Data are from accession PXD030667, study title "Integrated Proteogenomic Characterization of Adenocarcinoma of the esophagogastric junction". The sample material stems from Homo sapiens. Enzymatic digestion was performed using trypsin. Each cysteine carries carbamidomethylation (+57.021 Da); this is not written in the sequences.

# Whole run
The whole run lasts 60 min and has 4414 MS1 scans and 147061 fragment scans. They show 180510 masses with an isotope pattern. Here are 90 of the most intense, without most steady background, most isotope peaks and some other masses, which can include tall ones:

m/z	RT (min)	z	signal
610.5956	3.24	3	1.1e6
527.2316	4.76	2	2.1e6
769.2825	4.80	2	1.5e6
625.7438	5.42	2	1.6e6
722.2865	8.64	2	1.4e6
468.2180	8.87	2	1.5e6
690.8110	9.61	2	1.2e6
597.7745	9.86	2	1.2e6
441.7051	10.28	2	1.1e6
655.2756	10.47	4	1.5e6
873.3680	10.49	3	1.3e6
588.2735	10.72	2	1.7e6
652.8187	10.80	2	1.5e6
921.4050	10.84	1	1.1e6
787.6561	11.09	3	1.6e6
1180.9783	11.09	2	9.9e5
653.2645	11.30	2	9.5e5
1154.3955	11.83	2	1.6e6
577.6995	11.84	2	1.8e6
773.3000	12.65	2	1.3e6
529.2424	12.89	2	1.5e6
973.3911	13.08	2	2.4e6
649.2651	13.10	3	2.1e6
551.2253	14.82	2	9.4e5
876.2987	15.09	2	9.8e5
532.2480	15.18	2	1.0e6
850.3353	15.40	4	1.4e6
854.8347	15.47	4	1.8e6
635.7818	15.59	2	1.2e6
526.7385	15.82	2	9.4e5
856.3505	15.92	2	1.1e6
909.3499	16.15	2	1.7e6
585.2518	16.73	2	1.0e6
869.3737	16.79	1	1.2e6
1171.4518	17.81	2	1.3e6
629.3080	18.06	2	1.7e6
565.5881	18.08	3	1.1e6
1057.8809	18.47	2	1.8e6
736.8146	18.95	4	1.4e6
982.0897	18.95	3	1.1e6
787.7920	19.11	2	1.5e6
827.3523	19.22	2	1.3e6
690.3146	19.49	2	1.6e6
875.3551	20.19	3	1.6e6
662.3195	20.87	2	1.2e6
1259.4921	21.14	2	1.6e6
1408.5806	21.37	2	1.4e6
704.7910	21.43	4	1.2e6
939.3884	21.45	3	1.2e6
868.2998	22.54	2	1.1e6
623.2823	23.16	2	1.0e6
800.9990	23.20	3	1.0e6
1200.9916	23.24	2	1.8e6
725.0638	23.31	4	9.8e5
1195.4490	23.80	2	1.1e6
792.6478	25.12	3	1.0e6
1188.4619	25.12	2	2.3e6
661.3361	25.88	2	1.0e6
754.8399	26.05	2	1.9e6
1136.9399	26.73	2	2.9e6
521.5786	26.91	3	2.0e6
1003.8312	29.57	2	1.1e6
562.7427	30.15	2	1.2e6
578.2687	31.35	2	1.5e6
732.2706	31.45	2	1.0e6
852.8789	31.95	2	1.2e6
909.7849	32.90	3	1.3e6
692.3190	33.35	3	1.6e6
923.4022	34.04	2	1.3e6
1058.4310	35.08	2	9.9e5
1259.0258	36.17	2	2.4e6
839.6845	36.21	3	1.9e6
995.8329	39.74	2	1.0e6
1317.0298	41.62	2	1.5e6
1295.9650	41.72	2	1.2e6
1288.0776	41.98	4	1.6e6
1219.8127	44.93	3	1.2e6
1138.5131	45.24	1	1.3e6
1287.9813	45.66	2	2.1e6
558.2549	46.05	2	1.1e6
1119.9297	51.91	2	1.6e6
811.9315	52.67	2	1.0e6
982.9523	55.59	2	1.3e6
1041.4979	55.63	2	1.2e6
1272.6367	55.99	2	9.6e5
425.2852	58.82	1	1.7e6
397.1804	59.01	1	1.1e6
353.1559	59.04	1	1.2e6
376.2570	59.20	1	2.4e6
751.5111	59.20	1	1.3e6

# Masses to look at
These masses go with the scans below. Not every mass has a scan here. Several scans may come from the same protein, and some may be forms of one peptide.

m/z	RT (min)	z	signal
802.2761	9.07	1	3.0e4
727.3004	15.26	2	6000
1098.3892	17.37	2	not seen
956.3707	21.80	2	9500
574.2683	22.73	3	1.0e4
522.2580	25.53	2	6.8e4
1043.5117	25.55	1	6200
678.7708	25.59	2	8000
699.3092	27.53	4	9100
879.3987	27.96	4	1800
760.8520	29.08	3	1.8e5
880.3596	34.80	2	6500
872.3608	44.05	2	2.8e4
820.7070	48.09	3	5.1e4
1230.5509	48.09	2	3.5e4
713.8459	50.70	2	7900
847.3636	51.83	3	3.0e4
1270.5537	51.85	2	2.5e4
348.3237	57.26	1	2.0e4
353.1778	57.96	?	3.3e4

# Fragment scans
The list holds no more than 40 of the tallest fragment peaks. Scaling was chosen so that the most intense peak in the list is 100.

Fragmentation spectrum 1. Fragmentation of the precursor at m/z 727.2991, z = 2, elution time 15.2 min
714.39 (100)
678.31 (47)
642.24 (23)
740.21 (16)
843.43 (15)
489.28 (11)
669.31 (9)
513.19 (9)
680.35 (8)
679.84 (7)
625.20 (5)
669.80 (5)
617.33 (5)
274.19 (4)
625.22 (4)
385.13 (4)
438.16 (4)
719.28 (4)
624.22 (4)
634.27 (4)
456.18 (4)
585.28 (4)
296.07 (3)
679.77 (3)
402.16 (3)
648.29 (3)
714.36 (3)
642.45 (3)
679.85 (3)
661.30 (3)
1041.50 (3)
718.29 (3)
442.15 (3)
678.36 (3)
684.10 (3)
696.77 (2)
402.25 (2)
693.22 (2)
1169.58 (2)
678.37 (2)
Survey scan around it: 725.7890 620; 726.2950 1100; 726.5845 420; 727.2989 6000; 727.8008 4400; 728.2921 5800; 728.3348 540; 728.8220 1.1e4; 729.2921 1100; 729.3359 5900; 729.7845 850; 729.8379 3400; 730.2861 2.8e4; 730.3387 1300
Fragment assignments: [(274.19, "y2"), (402.25, "y3"), (489.28, "y4"), (617.33, "y5"), (714.39, "y6"), (843.43, "y7"), (634.27, "y10 2+"), (740.21, "b6"), (585.28, "y10-H3PO4 2+"), (385.13, "b4-H3PO4"), (513.19, "b5-H3PO4"), (642.24, "b6-H3PO4"), (678.31, "parent-H3PO4 2+"), (718.29, "parent-H2O 2+")]
Hits:
1. ADES[Phospho]QEPQSQVR, 99%

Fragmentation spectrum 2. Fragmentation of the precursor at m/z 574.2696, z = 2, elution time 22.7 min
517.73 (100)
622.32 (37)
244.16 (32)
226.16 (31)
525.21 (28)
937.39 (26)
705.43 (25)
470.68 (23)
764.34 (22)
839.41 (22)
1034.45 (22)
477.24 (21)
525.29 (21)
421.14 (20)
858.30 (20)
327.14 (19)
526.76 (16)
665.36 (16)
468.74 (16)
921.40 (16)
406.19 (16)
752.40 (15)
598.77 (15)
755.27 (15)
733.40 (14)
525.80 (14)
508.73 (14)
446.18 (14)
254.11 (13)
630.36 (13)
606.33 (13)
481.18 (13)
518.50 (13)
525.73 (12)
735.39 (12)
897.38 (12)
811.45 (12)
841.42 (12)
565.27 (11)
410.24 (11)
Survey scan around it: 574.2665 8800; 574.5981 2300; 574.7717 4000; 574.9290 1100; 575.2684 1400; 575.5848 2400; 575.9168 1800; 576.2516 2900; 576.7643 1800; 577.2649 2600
Fragment assignments: [(244.16, "y2"), (937.39, "y9"), (1034.45, "y10"), (517.73, "y10 2+"), (226.16, "y2-H2O"), (410.24, "y4-H3PO4"), (665.36, "y7-H3PO4"), (752.40, "y8-H3PO4"), (839.41, "y9-H3PO4"), (468.74, "y10-H3PO4 2+"), (508.73, "y10-H2O 2+"), (622.32, "b7-H2O"), (525.29, "parent-H3PO4 2+"), (565.27, "parent-H2O 2+")]
Hits:
1. LPSSPASPS[Phospho]PK, 70%
2. LPSSPAS[Phospho]PSPK, 25%
Localization is not certain.

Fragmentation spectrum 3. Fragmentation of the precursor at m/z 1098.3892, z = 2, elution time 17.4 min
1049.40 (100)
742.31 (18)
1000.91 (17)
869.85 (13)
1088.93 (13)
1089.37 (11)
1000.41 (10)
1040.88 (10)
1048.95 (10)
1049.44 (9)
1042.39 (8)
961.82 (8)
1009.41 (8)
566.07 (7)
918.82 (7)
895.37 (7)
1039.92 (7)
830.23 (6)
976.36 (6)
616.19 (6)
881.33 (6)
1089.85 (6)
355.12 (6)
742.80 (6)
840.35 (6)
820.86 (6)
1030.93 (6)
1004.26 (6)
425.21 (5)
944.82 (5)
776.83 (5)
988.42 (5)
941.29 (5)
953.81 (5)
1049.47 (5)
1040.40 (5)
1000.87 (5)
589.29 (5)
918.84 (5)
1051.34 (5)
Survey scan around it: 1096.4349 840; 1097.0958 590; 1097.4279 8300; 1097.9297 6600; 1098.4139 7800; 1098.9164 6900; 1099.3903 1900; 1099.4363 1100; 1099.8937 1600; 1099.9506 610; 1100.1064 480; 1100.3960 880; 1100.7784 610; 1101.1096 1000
Fragment assignments: [(589.29, "y5"), (742.31, "y13 2+"), (918.84, "y16 2+"), (976.36, "y17 2+"), (1040.88, "y18 2+"), (776.83, "y14-H3PO4 2+"), (881.33, "y15-H2O 2+"), (869.85, "y16-H3PO4 2+"), (1049.40, "parent-H3PO4 2+")]
Hits:
1. DEDGES[Phospho]GGQRS[Phospho]EAEEGEVR, 90%

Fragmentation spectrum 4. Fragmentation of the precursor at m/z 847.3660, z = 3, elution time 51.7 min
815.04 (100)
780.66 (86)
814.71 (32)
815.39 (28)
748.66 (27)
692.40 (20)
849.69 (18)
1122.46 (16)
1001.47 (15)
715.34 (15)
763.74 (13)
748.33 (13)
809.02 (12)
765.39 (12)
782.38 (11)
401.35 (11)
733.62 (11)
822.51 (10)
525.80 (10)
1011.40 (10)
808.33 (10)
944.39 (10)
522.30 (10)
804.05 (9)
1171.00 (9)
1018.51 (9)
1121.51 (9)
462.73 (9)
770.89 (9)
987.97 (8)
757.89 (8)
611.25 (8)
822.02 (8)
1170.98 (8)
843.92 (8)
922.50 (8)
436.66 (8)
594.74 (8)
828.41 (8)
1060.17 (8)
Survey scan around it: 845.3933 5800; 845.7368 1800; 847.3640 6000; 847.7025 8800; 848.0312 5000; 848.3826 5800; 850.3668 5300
Fragment assignments: [(522.30, "y4"), (692.40, "y6"), (922.50, "y8"), (780.66, "y19 3+"), (1121.51, "y19-H3PO4 2+"), (814.71, "parent-H3PO4 3+")]
Hits:
1. SLPELDRDKS[Phospho]DS[Phospho]DTEGLLFSR, 35%
2. S[Phospho]LPELDRDKS[Phospho]DSDTEGLLFSR, 10%
3. S[Phospho]LPELDRDKSDS[Phospho]DTEGLLFSR, 10%
Localization is not certain.

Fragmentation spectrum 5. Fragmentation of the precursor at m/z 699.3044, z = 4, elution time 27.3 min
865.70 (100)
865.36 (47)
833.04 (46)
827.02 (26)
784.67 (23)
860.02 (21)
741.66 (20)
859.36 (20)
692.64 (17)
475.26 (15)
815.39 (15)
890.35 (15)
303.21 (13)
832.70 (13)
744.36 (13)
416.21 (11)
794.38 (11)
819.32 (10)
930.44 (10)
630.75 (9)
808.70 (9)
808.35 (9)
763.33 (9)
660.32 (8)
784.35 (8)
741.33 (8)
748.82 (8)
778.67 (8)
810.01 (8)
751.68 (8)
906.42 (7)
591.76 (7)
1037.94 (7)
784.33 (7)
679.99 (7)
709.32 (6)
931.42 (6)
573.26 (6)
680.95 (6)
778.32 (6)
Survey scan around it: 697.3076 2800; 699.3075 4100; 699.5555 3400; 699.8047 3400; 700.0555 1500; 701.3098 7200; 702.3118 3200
Fragment assignments: [(303.21, "y2"), (475.26, "y4"), (744.36, "y7"), (815.39, "y8"), (930.44, "y9"), (1037.94, "y19 2+"), (741.33, "y20 3+"), (784.35, "y21 3+"), (827.02, "y23 3+"), (865.36, "y24 3+"), (573.26, "b6"), (859.36, "y16-NH3 2+"), (741.66, "y20 3+ iso1"), (865.70, "y24 3+ iso1")]
Hits:
1. SLDGAEFSRPAS[Phospho]VSENHDAGPDGDKR, 30%
2. SLDGAEFS[Phospho]RPASVSENHDAGPDGDKR, 20%
3. S[Phospho]LDGAEFSRPASVSENHDAGPDGDKR, 20%
4. SLDGAEFSRPASVS[Phospho]ENHDAGPDGDKR, 15%
Localization is not certain.

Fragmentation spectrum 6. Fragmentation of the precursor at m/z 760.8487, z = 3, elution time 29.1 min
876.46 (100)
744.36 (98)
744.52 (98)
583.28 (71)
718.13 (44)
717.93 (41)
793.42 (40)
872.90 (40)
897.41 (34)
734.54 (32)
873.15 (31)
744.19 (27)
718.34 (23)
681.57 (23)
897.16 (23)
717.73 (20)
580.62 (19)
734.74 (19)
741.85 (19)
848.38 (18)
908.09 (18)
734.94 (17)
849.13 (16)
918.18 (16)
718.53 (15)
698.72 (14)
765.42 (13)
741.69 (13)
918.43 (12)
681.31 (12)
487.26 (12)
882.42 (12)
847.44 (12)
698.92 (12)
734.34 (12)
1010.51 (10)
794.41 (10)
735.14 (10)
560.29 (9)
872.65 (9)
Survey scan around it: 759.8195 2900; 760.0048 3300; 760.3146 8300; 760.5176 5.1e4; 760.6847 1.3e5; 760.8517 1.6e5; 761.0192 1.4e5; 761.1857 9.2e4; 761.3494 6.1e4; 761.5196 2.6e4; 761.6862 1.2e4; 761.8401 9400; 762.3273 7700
Fragment assignments: nothing assigned
Hits: no confident match

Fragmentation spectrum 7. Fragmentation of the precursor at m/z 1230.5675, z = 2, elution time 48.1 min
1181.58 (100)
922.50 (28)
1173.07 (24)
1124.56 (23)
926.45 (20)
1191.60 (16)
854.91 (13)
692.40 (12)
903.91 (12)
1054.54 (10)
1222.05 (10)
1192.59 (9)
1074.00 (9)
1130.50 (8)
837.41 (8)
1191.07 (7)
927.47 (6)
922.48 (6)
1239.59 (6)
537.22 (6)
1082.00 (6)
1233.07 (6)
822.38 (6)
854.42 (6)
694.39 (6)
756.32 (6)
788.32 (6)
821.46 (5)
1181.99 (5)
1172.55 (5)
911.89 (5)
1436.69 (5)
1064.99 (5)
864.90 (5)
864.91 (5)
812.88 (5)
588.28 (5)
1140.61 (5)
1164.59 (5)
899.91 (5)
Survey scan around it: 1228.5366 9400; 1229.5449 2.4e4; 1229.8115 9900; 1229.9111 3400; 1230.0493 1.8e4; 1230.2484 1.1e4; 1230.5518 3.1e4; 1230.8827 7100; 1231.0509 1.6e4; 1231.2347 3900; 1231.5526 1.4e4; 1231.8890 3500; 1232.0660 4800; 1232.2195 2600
Fragment assignments: [(692.40, "y6"), (821.46, "y7"), (922.50, "y8"), (1124.56, "y10"), (1239.59, "y11"), (1082.00, "y18 2+"), (1130.50, "y19 2+"), (926.45, "b8"), (1054.54, "b9"), (1436.69, "y13-H3PO4"), (854.42, "y15-H3PO4 2+"), (1181.58, "parent-H3PO4 2+"), (1222.05, "parent-NH3 2+")]
Hits:
1. SLPELDRDKS[Phospho]DSDTEGLLFSR, 98%

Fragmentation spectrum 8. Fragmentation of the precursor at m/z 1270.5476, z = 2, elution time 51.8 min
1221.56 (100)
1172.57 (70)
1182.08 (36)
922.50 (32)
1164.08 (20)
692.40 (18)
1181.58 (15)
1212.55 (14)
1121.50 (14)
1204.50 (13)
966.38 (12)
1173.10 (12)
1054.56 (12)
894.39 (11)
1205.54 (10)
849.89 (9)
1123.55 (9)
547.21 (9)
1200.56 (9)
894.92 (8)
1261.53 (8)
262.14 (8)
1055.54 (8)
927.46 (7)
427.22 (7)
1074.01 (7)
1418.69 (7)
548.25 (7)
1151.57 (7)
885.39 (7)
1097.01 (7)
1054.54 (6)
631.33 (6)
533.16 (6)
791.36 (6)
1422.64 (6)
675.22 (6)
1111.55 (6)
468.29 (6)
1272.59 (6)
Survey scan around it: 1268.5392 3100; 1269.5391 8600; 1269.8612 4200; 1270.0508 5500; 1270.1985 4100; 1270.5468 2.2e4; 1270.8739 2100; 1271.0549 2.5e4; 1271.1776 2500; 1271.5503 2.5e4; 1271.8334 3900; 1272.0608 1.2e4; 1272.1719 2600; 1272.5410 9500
Compared with scan 7, this peptide measures about 79.96 Da heavier. Recurring here: that scan's y6 and y8. Shifted by that mass: scan 7's y10 to 1204.50.
Fragment assignments: [(692.40, "y6"), (922.50, "y8"), (1204.50, "y10"), (427.22, "b4"), (1054.56, "b9"), (1221.56, "b10"), (894.39, "y15-H3PO4 2+"), (1121.50, "y19-H3PO4 2+"), (1261.53, "parent-H2O 2+")]
Hits:
1. SLPELDRDKS[Phospho]DS[Phospho]DTEGLLFSR, 85%

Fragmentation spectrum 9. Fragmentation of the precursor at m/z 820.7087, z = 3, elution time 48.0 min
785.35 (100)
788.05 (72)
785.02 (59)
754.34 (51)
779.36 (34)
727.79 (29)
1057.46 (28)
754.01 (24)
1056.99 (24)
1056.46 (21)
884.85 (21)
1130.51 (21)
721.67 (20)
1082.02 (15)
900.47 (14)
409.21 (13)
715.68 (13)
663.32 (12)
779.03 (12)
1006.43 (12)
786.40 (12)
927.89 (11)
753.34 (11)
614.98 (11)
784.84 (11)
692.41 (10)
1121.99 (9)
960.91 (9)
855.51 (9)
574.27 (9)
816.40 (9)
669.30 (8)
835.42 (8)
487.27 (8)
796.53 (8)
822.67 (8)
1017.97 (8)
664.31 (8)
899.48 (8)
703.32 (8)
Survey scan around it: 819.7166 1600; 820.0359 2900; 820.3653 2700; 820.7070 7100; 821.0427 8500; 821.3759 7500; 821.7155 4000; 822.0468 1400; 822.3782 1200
Fragment assignments: [(409.21, "y3"), (692.41, "y6"), (960.91, "y16 2+"), (1130.51, "y19 2+"), (884.85, "b15 2+"), (1121.99, "y19-NH3 2+"), (663.32, "b12-H3PO4 2+"), (788.05, "parent-H3PO4 3+")]
Hits:
1. SLPELDRDKSDS[Phospho]DTEGLLFSR, 50%
2. SLPELDRDKS[Phospho]DSDTEGLLFSR, 30%
3. SLPELDRDKSDSDT[Phospho]EGLLFSR, 5%
Localization is not certain.

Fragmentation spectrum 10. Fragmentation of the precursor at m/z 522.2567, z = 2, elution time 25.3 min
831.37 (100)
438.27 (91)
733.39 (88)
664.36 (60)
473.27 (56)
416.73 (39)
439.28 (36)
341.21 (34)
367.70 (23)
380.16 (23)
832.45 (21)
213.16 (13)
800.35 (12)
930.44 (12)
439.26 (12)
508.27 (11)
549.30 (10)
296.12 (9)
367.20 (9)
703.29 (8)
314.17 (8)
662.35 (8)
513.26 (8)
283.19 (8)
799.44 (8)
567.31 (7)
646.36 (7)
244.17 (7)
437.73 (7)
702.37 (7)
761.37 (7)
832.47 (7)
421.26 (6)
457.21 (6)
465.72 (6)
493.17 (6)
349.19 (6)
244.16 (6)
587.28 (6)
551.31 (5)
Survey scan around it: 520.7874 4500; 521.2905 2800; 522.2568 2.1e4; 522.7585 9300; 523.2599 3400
Fragment assignments: [(244.17, "y2"), (341.21, "y3"), (438.27, "y4"), (567.31, "y5"), (664.36, "y6"), (831.37, "y7"), (930.44, "y8"), (465.72, "y8 2+"), (213.16, "b2"), (380.16, "b3"), (703.29, "b6"), (800.35, "b7"), (549.30, "y5-H2O"), (646.36, "y6-H2O"), (733.39, "y7-H3PO4"), (367.20, "y7-H3PO4 2+"), (832.45, "y8-H3PO4"), (416.73, "y8-H3PO4 2+"), (457.21, "y8-NH3 2+"), (508.27, "b5-H3PO4"), (702.37, "b7-H3PO4"), (799.44, "b8-H3PO4"), (473.27, "parent-H3PO4 2+"), (513.26, "parent-H2O 2+"), (493.17, "VS[Phospho]PE internal")]
Hits:
1. LVS[Phospho]PEPPPK, 99%

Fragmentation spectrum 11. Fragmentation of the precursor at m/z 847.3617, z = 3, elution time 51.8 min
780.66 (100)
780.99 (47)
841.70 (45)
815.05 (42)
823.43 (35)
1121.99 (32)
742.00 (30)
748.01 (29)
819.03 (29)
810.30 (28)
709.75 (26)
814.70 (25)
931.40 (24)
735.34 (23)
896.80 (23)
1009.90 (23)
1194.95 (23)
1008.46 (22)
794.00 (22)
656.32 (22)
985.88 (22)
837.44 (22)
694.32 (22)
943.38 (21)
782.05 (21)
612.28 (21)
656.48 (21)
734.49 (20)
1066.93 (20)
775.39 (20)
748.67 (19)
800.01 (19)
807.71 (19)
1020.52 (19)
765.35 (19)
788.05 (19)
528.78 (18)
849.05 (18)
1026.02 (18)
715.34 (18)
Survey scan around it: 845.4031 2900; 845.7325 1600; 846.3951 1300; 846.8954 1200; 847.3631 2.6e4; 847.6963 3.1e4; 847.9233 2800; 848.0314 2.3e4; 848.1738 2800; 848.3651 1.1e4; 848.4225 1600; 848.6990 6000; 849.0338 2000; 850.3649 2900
Fragment assignments: [(943.38, "y15 2+"), (780.66, "y19 3+"), (1009.90, "b17 2+"), (1008.46, "y17-H3PO4 2+"), (814.70, "parent-H3PO4 3+"), (841.70, "parent-NH3 3+")]
Hits:
1. SLPELDRDKS[Phospho]DS[Phospho]DTEGLLFSR, 15%
2. SLPELDRDKSDSDT[Phospho]EGLLFS[Phospho]R, 10%
3. SLPELDRDKSDS[Phospho]DT[Phospho]EGLLFSR, 10%
4. SLPELDRDKSDS[Phospho]DTEGLLFS[Phospho]R, 10%
Localization is not certain.

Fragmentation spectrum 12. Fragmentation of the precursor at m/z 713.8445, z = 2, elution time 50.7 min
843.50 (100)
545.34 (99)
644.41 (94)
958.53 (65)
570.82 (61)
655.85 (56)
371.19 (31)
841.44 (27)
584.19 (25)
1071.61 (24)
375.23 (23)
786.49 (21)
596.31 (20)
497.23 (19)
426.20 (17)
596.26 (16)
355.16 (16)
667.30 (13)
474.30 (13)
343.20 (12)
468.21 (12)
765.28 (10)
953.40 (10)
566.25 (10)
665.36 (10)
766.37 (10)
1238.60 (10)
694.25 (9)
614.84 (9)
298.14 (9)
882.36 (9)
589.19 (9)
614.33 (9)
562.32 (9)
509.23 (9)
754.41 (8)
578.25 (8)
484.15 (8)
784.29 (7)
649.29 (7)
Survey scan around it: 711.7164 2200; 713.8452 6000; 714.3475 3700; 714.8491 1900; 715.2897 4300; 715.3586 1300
Fragment assignments: [(375.23, "y3"), (474.30, "y4"), (545.34, "y5"), (644.41, "y6"), (786.49, "y8"), (843.50, "y9"), (958.53, "y10"), (1071.61, "y11"), (1238.60, "y12"), (584.19, "b5"), (882.36, "b9"), (953.40, "b10"), (570.82, "y12-H3PO4 2+"), (614.33, "y13-H3PO4 2+"), (371.19, "b4-H3PO4"), (694.25, "b7-H2O"), (765.28, "b8-H2O"), (614.84, "y13-H3PO4 2+ iso1")]
Hits:
1. TSS[Phospho]LDGAAVAVLSR, 90%
2. TS[Phospho]SLDGAAVAVLSR, 10%
Localization is not certain.

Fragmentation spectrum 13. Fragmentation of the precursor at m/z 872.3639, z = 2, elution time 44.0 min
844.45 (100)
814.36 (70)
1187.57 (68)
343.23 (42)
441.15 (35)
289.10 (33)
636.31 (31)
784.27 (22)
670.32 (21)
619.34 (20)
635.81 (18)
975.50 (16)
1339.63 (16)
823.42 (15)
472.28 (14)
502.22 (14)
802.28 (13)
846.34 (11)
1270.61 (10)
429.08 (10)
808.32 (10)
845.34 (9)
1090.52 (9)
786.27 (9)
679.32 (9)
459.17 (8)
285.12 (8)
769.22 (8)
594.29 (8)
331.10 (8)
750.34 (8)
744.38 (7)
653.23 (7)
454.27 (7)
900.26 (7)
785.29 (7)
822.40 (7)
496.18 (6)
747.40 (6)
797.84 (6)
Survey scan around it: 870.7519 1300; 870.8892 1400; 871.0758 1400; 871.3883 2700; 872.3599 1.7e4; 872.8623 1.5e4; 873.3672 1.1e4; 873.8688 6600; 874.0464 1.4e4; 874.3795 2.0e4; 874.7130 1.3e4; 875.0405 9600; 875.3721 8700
Fragment assignments: [(343.23, "y3"), (472.28, "y4"), (619.34, "y5"), (747.40, "y6"), (844.45, "y7"), (975.50, "y8"), (1090.52, "y9"), (1187.57, "y10"), (594.29, "y10 2+"), (808.32, "y13 2+"), (289.10, "b3"), (769.22, "b7"), (900.26, "b8"), (454.27, "y4-H2O"), (1270.61, "y11-H3PO4"), (635.81, "y11-H3PO4 2+"), (679.32, "y12-H3PO4 2+"), (459.17, "b5-H3PO4"), (802.28, "b8-H3PO4"), (429.08, "CST[Phospho] internal")]
Hits:
1. GACST[Phospho]PDMPQFEPVK, 98%

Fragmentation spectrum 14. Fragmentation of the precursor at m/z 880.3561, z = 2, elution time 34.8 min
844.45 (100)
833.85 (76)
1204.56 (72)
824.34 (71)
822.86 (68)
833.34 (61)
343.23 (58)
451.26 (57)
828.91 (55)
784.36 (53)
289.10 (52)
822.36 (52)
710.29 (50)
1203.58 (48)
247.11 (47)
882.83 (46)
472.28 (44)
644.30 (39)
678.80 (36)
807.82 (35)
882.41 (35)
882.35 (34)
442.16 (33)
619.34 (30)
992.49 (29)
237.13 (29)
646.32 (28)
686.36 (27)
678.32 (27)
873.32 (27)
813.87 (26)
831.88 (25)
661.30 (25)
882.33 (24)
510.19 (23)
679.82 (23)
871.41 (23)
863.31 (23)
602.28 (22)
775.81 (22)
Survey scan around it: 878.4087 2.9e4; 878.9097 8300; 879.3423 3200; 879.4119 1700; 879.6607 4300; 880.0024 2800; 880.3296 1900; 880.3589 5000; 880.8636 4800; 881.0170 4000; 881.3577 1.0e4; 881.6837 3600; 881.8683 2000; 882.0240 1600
Compared with scan 13, the neutral mass is about 15.98 Da heavier. The peaks in common include that scan's b3, y3, y4, y5 and y7. Shifted by that mass, divided by the ion's charge: scan 13's y10 to 1203.58, y10 2+ to 602.28.
Fragment assignments: [(343.23, "y3"), (472.28, "y4"), (619.34, "y5"), (844.45, "y7"), (1203.58, "y10"), (602.28, "y10 2+"), (289.10, "b3"), (807.82, "y13-NH3 2+")]
Hits:
1. GACST[Phospho]PDM[Oxidation]PQFEPVK, 55%
2. GACS[Phospho]TPDM[Oxidation]PQFEPVK, 35%
Localization is not certain.

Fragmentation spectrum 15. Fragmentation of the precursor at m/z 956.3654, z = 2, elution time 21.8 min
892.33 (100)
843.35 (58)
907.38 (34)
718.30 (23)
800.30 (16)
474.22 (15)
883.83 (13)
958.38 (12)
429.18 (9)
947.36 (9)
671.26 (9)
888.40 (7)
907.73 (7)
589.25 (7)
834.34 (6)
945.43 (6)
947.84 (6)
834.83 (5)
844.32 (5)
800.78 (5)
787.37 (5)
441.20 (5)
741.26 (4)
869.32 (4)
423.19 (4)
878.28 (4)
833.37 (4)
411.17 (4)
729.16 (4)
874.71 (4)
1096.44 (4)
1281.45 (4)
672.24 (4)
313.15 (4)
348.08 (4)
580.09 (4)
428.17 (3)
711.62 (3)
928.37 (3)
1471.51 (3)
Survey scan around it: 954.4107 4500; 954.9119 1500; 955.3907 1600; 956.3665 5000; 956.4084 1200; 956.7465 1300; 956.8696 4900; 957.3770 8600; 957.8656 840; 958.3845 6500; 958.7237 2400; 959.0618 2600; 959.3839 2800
Fragment assignments: [(474.22, "y4"), (589.25, "y5"), (718.30, "y6"), (888.40, "y8"), (945.43, "y9"), (1471.51, "y13"), (892.33, "y16 2+"), (313.15, "b4"), (441.20, "b5"), (671.26, "b7"), (800.30, "b8"), (843.35, "y16-H3PO4 2+"), (883.83, "y16-NH3 2+"), (423.19, "b5-H2O"), (869.32, "b9-H3PO4"), (1096.44, "b12-H3PO4"), (907.38, "parent-H3PO4 2+"), (947.36, "parent-H2O 2+"), (947.84, "parent-NH3 2+"), (672.24, "PSQDDE internal")]
Hits:
1. GAPSQDDES[Phospho]GGIEDSPDR, 99%

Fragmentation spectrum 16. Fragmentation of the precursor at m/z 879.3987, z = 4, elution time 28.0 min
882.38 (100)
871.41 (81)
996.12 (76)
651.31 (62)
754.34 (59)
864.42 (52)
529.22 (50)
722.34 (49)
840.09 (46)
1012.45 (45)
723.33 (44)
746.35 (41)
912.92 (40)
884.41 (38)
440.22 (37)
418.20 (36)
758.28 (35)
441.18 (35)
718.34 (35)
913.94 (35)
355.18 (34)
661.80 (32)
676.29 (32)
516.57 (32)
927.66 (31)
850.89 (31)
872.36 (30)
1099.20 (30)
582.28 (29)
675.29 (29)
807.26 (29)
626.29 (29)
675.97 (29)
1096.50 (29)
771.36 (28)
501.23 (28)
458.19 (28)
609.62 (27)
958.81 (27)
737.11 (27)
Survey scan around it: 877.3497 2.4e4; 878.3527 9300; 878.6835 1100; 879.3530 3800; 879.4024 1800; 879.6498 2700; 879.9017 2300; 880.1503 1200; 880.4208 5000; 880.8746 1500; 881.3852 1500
Fragment assignments: [(871.41, "y17 2+"), (1012.45, "y19 2+"), (675.29, "y19 3+"), (996.12, "y29 3+"), (458.19, "b4"), (529.22, "b5"), (626.29, "b6"), (754.34, "b7"), (882.38, "b8"), (912.92, "y18-H3PO4 2+"), (501.23, "a5"), (651.31, "PQQPEA internal")]
Hits:
1. AQEEAPQQPEAAAAVTT[Phospho]PVTPAGHGHPEANSNEK, 50%

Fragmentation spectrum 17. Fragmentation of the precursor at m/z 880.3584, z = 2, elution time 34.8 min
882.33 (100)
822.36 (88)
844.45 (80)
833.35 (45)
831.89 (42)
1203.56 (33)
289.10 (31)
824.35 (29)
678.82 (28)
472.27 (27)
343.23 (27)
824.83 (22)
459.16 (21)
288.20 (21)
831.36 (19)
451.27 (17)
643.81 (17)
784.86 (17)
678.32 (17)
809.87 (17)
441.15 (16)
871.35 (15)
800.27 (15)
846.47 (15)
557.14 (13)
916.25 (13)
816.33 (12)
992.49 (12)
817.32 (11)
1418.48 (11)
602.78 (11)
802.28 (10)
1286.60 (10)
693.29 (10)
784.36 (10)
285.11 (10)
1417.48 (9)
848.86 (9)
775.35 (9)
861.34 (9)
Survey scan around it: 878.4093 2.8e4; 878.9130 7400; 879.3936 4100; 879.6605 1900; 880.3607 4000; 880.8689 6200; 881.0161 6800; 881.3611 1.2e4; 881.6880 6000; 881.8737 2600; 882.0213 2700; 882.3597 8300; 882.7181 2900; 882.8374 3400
Compared with scan 13, the neutral mass is about 15.99 Da heavier. Shared peaks include scan 13's b3, y3, y4 and y7. Moved by the same mass, divided by the ion's charge: scan 13's b8 to 916.25, y10 to 1203.56, y13 2+ to 816.33.
Fragment assignments: [(343.23, "y3"), (472.27, "y4"), (844.45, "y7"), (1203.56, "y10"), (816.33, "y13 2+"), (289.10, "b3"), (557.14, "b5"), (916.25, "b8"), (1417.48, "b12"), (1286.60, "y11-H3PO4"), (643.81, "y11-H3PO4 2+"), (459.16, "b5-H3PO4"), (831.36, "parent-H3PO4 2+"), (871.35, "parent-H2O 2+"), (1418.48, "b12 iso1")]
Hits:
1. GACST[Phospho]PDM[Oxidation]PQFEPVK, 95%

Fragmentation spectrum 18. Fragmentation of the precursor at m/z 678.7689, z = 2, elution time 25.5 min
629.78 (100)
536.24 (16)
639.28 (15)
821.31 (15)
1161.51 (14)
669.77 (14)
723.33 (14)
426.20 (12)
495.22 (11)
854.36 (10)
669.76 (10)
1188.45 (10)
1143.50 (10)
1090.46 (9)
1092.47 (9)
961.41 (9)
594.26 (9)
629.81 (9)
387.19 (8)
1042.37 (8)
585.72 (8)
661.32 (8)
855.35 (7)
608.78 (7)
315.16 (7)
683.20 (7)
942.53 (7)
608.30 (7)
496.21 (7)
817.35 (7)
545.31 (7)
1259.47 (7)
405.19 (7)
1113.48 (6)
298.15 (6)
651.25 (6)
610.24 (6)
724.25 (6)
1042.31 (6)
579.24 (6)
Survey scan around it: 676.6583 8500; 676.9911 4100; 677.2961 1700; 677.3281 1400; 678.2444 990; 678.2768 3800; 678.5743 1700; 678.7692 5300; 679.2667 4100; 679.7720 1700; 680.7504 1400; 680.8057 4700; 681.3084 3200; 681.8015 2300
Fragment assignments: [(405.19, "y3"), (536.24, "y4"), (1188.45, "y9"), (1259.47, "y10"), (426.20, "b4"), (821.31, "b7"), (387.19, "y3-H2O"), (1042.37, "y8-NH3"), (1090.46, "y9-H3PO4"), (585.72, "y9-H2O 2+"), (1161.51, "y10-H3PO4"), (495.22, "b5-H3PO4"), (608.30, "b6-H3PO4"), (723.33, "b7-H3PO4"), (854.36, "b8-H3PO4"), (629.78, "parent-H3PO4 2+"), (669.77, "parent-H2O 2+")]
Hits:
1. PAEQS[Phospho]LDMEEK, 99%

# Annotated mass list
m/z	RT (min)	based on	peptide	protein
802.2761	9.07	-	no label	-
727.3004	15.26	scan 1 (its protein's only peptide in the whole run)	ADES[Phospho]QEPQSQVR	MAN1C1 (rests on one peptide)
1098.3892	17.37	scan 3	DEDGES[Phospho]GGQRS[Phospho]EAEEGEVR	EPB41L1
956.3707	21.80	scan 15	GAPSQDDES[Phospho]GGIEDSPDR	EPB41L1
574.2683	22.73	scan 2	LPSSPASPS[Phospho]PK (site uncertain)	EPB41L1
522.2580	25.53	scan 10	LVS[Phospho]PEPPPK	EPB41L1
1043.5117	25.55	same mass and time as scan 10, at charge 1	LVS[Phospho]PEPPPK	EPB41L1
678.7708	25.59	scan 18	PAEQS[Phospho]LDMEEK	EPB41L1
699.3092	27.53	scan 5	SLDGAEFSRPAS[Phospho]VSENHDAGPDGDKR (site uncertain)	EPB41L1
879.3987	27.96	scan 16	AQEEAPQQPEAAAAVTT[Phospho]PVTPAGHGHPEANSNEK (uncertain)	EPB41L1, if the peptide is right
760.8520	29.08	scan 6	no label	-
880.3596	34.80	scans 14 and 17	GACST[Phospho]PDM[Oxidation]PQFEPVK	EPB41L1
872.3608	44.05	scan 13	GACST[Phospho]PDMPQFEPVK	EPB41L1
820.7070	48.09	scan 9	SLPELDRDKSDS[Phospho]DTEGLLFSR (site uncertain)	EPB41L1
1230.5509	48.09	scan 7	SLPELDRDKS[Phospho]DSDTEGLLFSR	EPB41L1
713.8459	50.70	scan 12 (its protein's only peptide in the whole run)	TSS[Phospho]LDGAAVAVLSR (site uncertain)	ARHGAP22 (rests on one peptide)
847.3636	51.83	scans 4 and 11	SLPELDRDKS[Phospho]DS[Phospho]DTEGLLFSR (only a guess)	EPB41L1, if the peptide is right
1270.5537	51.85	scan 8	SLPELDRDKS[Phospho]DS[Phospho]DTEGLLFSR	EPB41L1
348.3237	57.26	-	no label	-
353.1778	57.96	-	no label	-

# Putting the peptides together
- Scans 2, 3, 5, 7, 8, 9, 10, 13, 14, 15, 17 and 18: 8 peptides of Band 4.1-like protein 1 (EPB41L1, Q9H4G0). These scans cover residues 56-66, 376-384, 430-474, 538-548, 639-659 and 664-696 of its 881 residues. Scans 4, 11 and 16 may belong here too.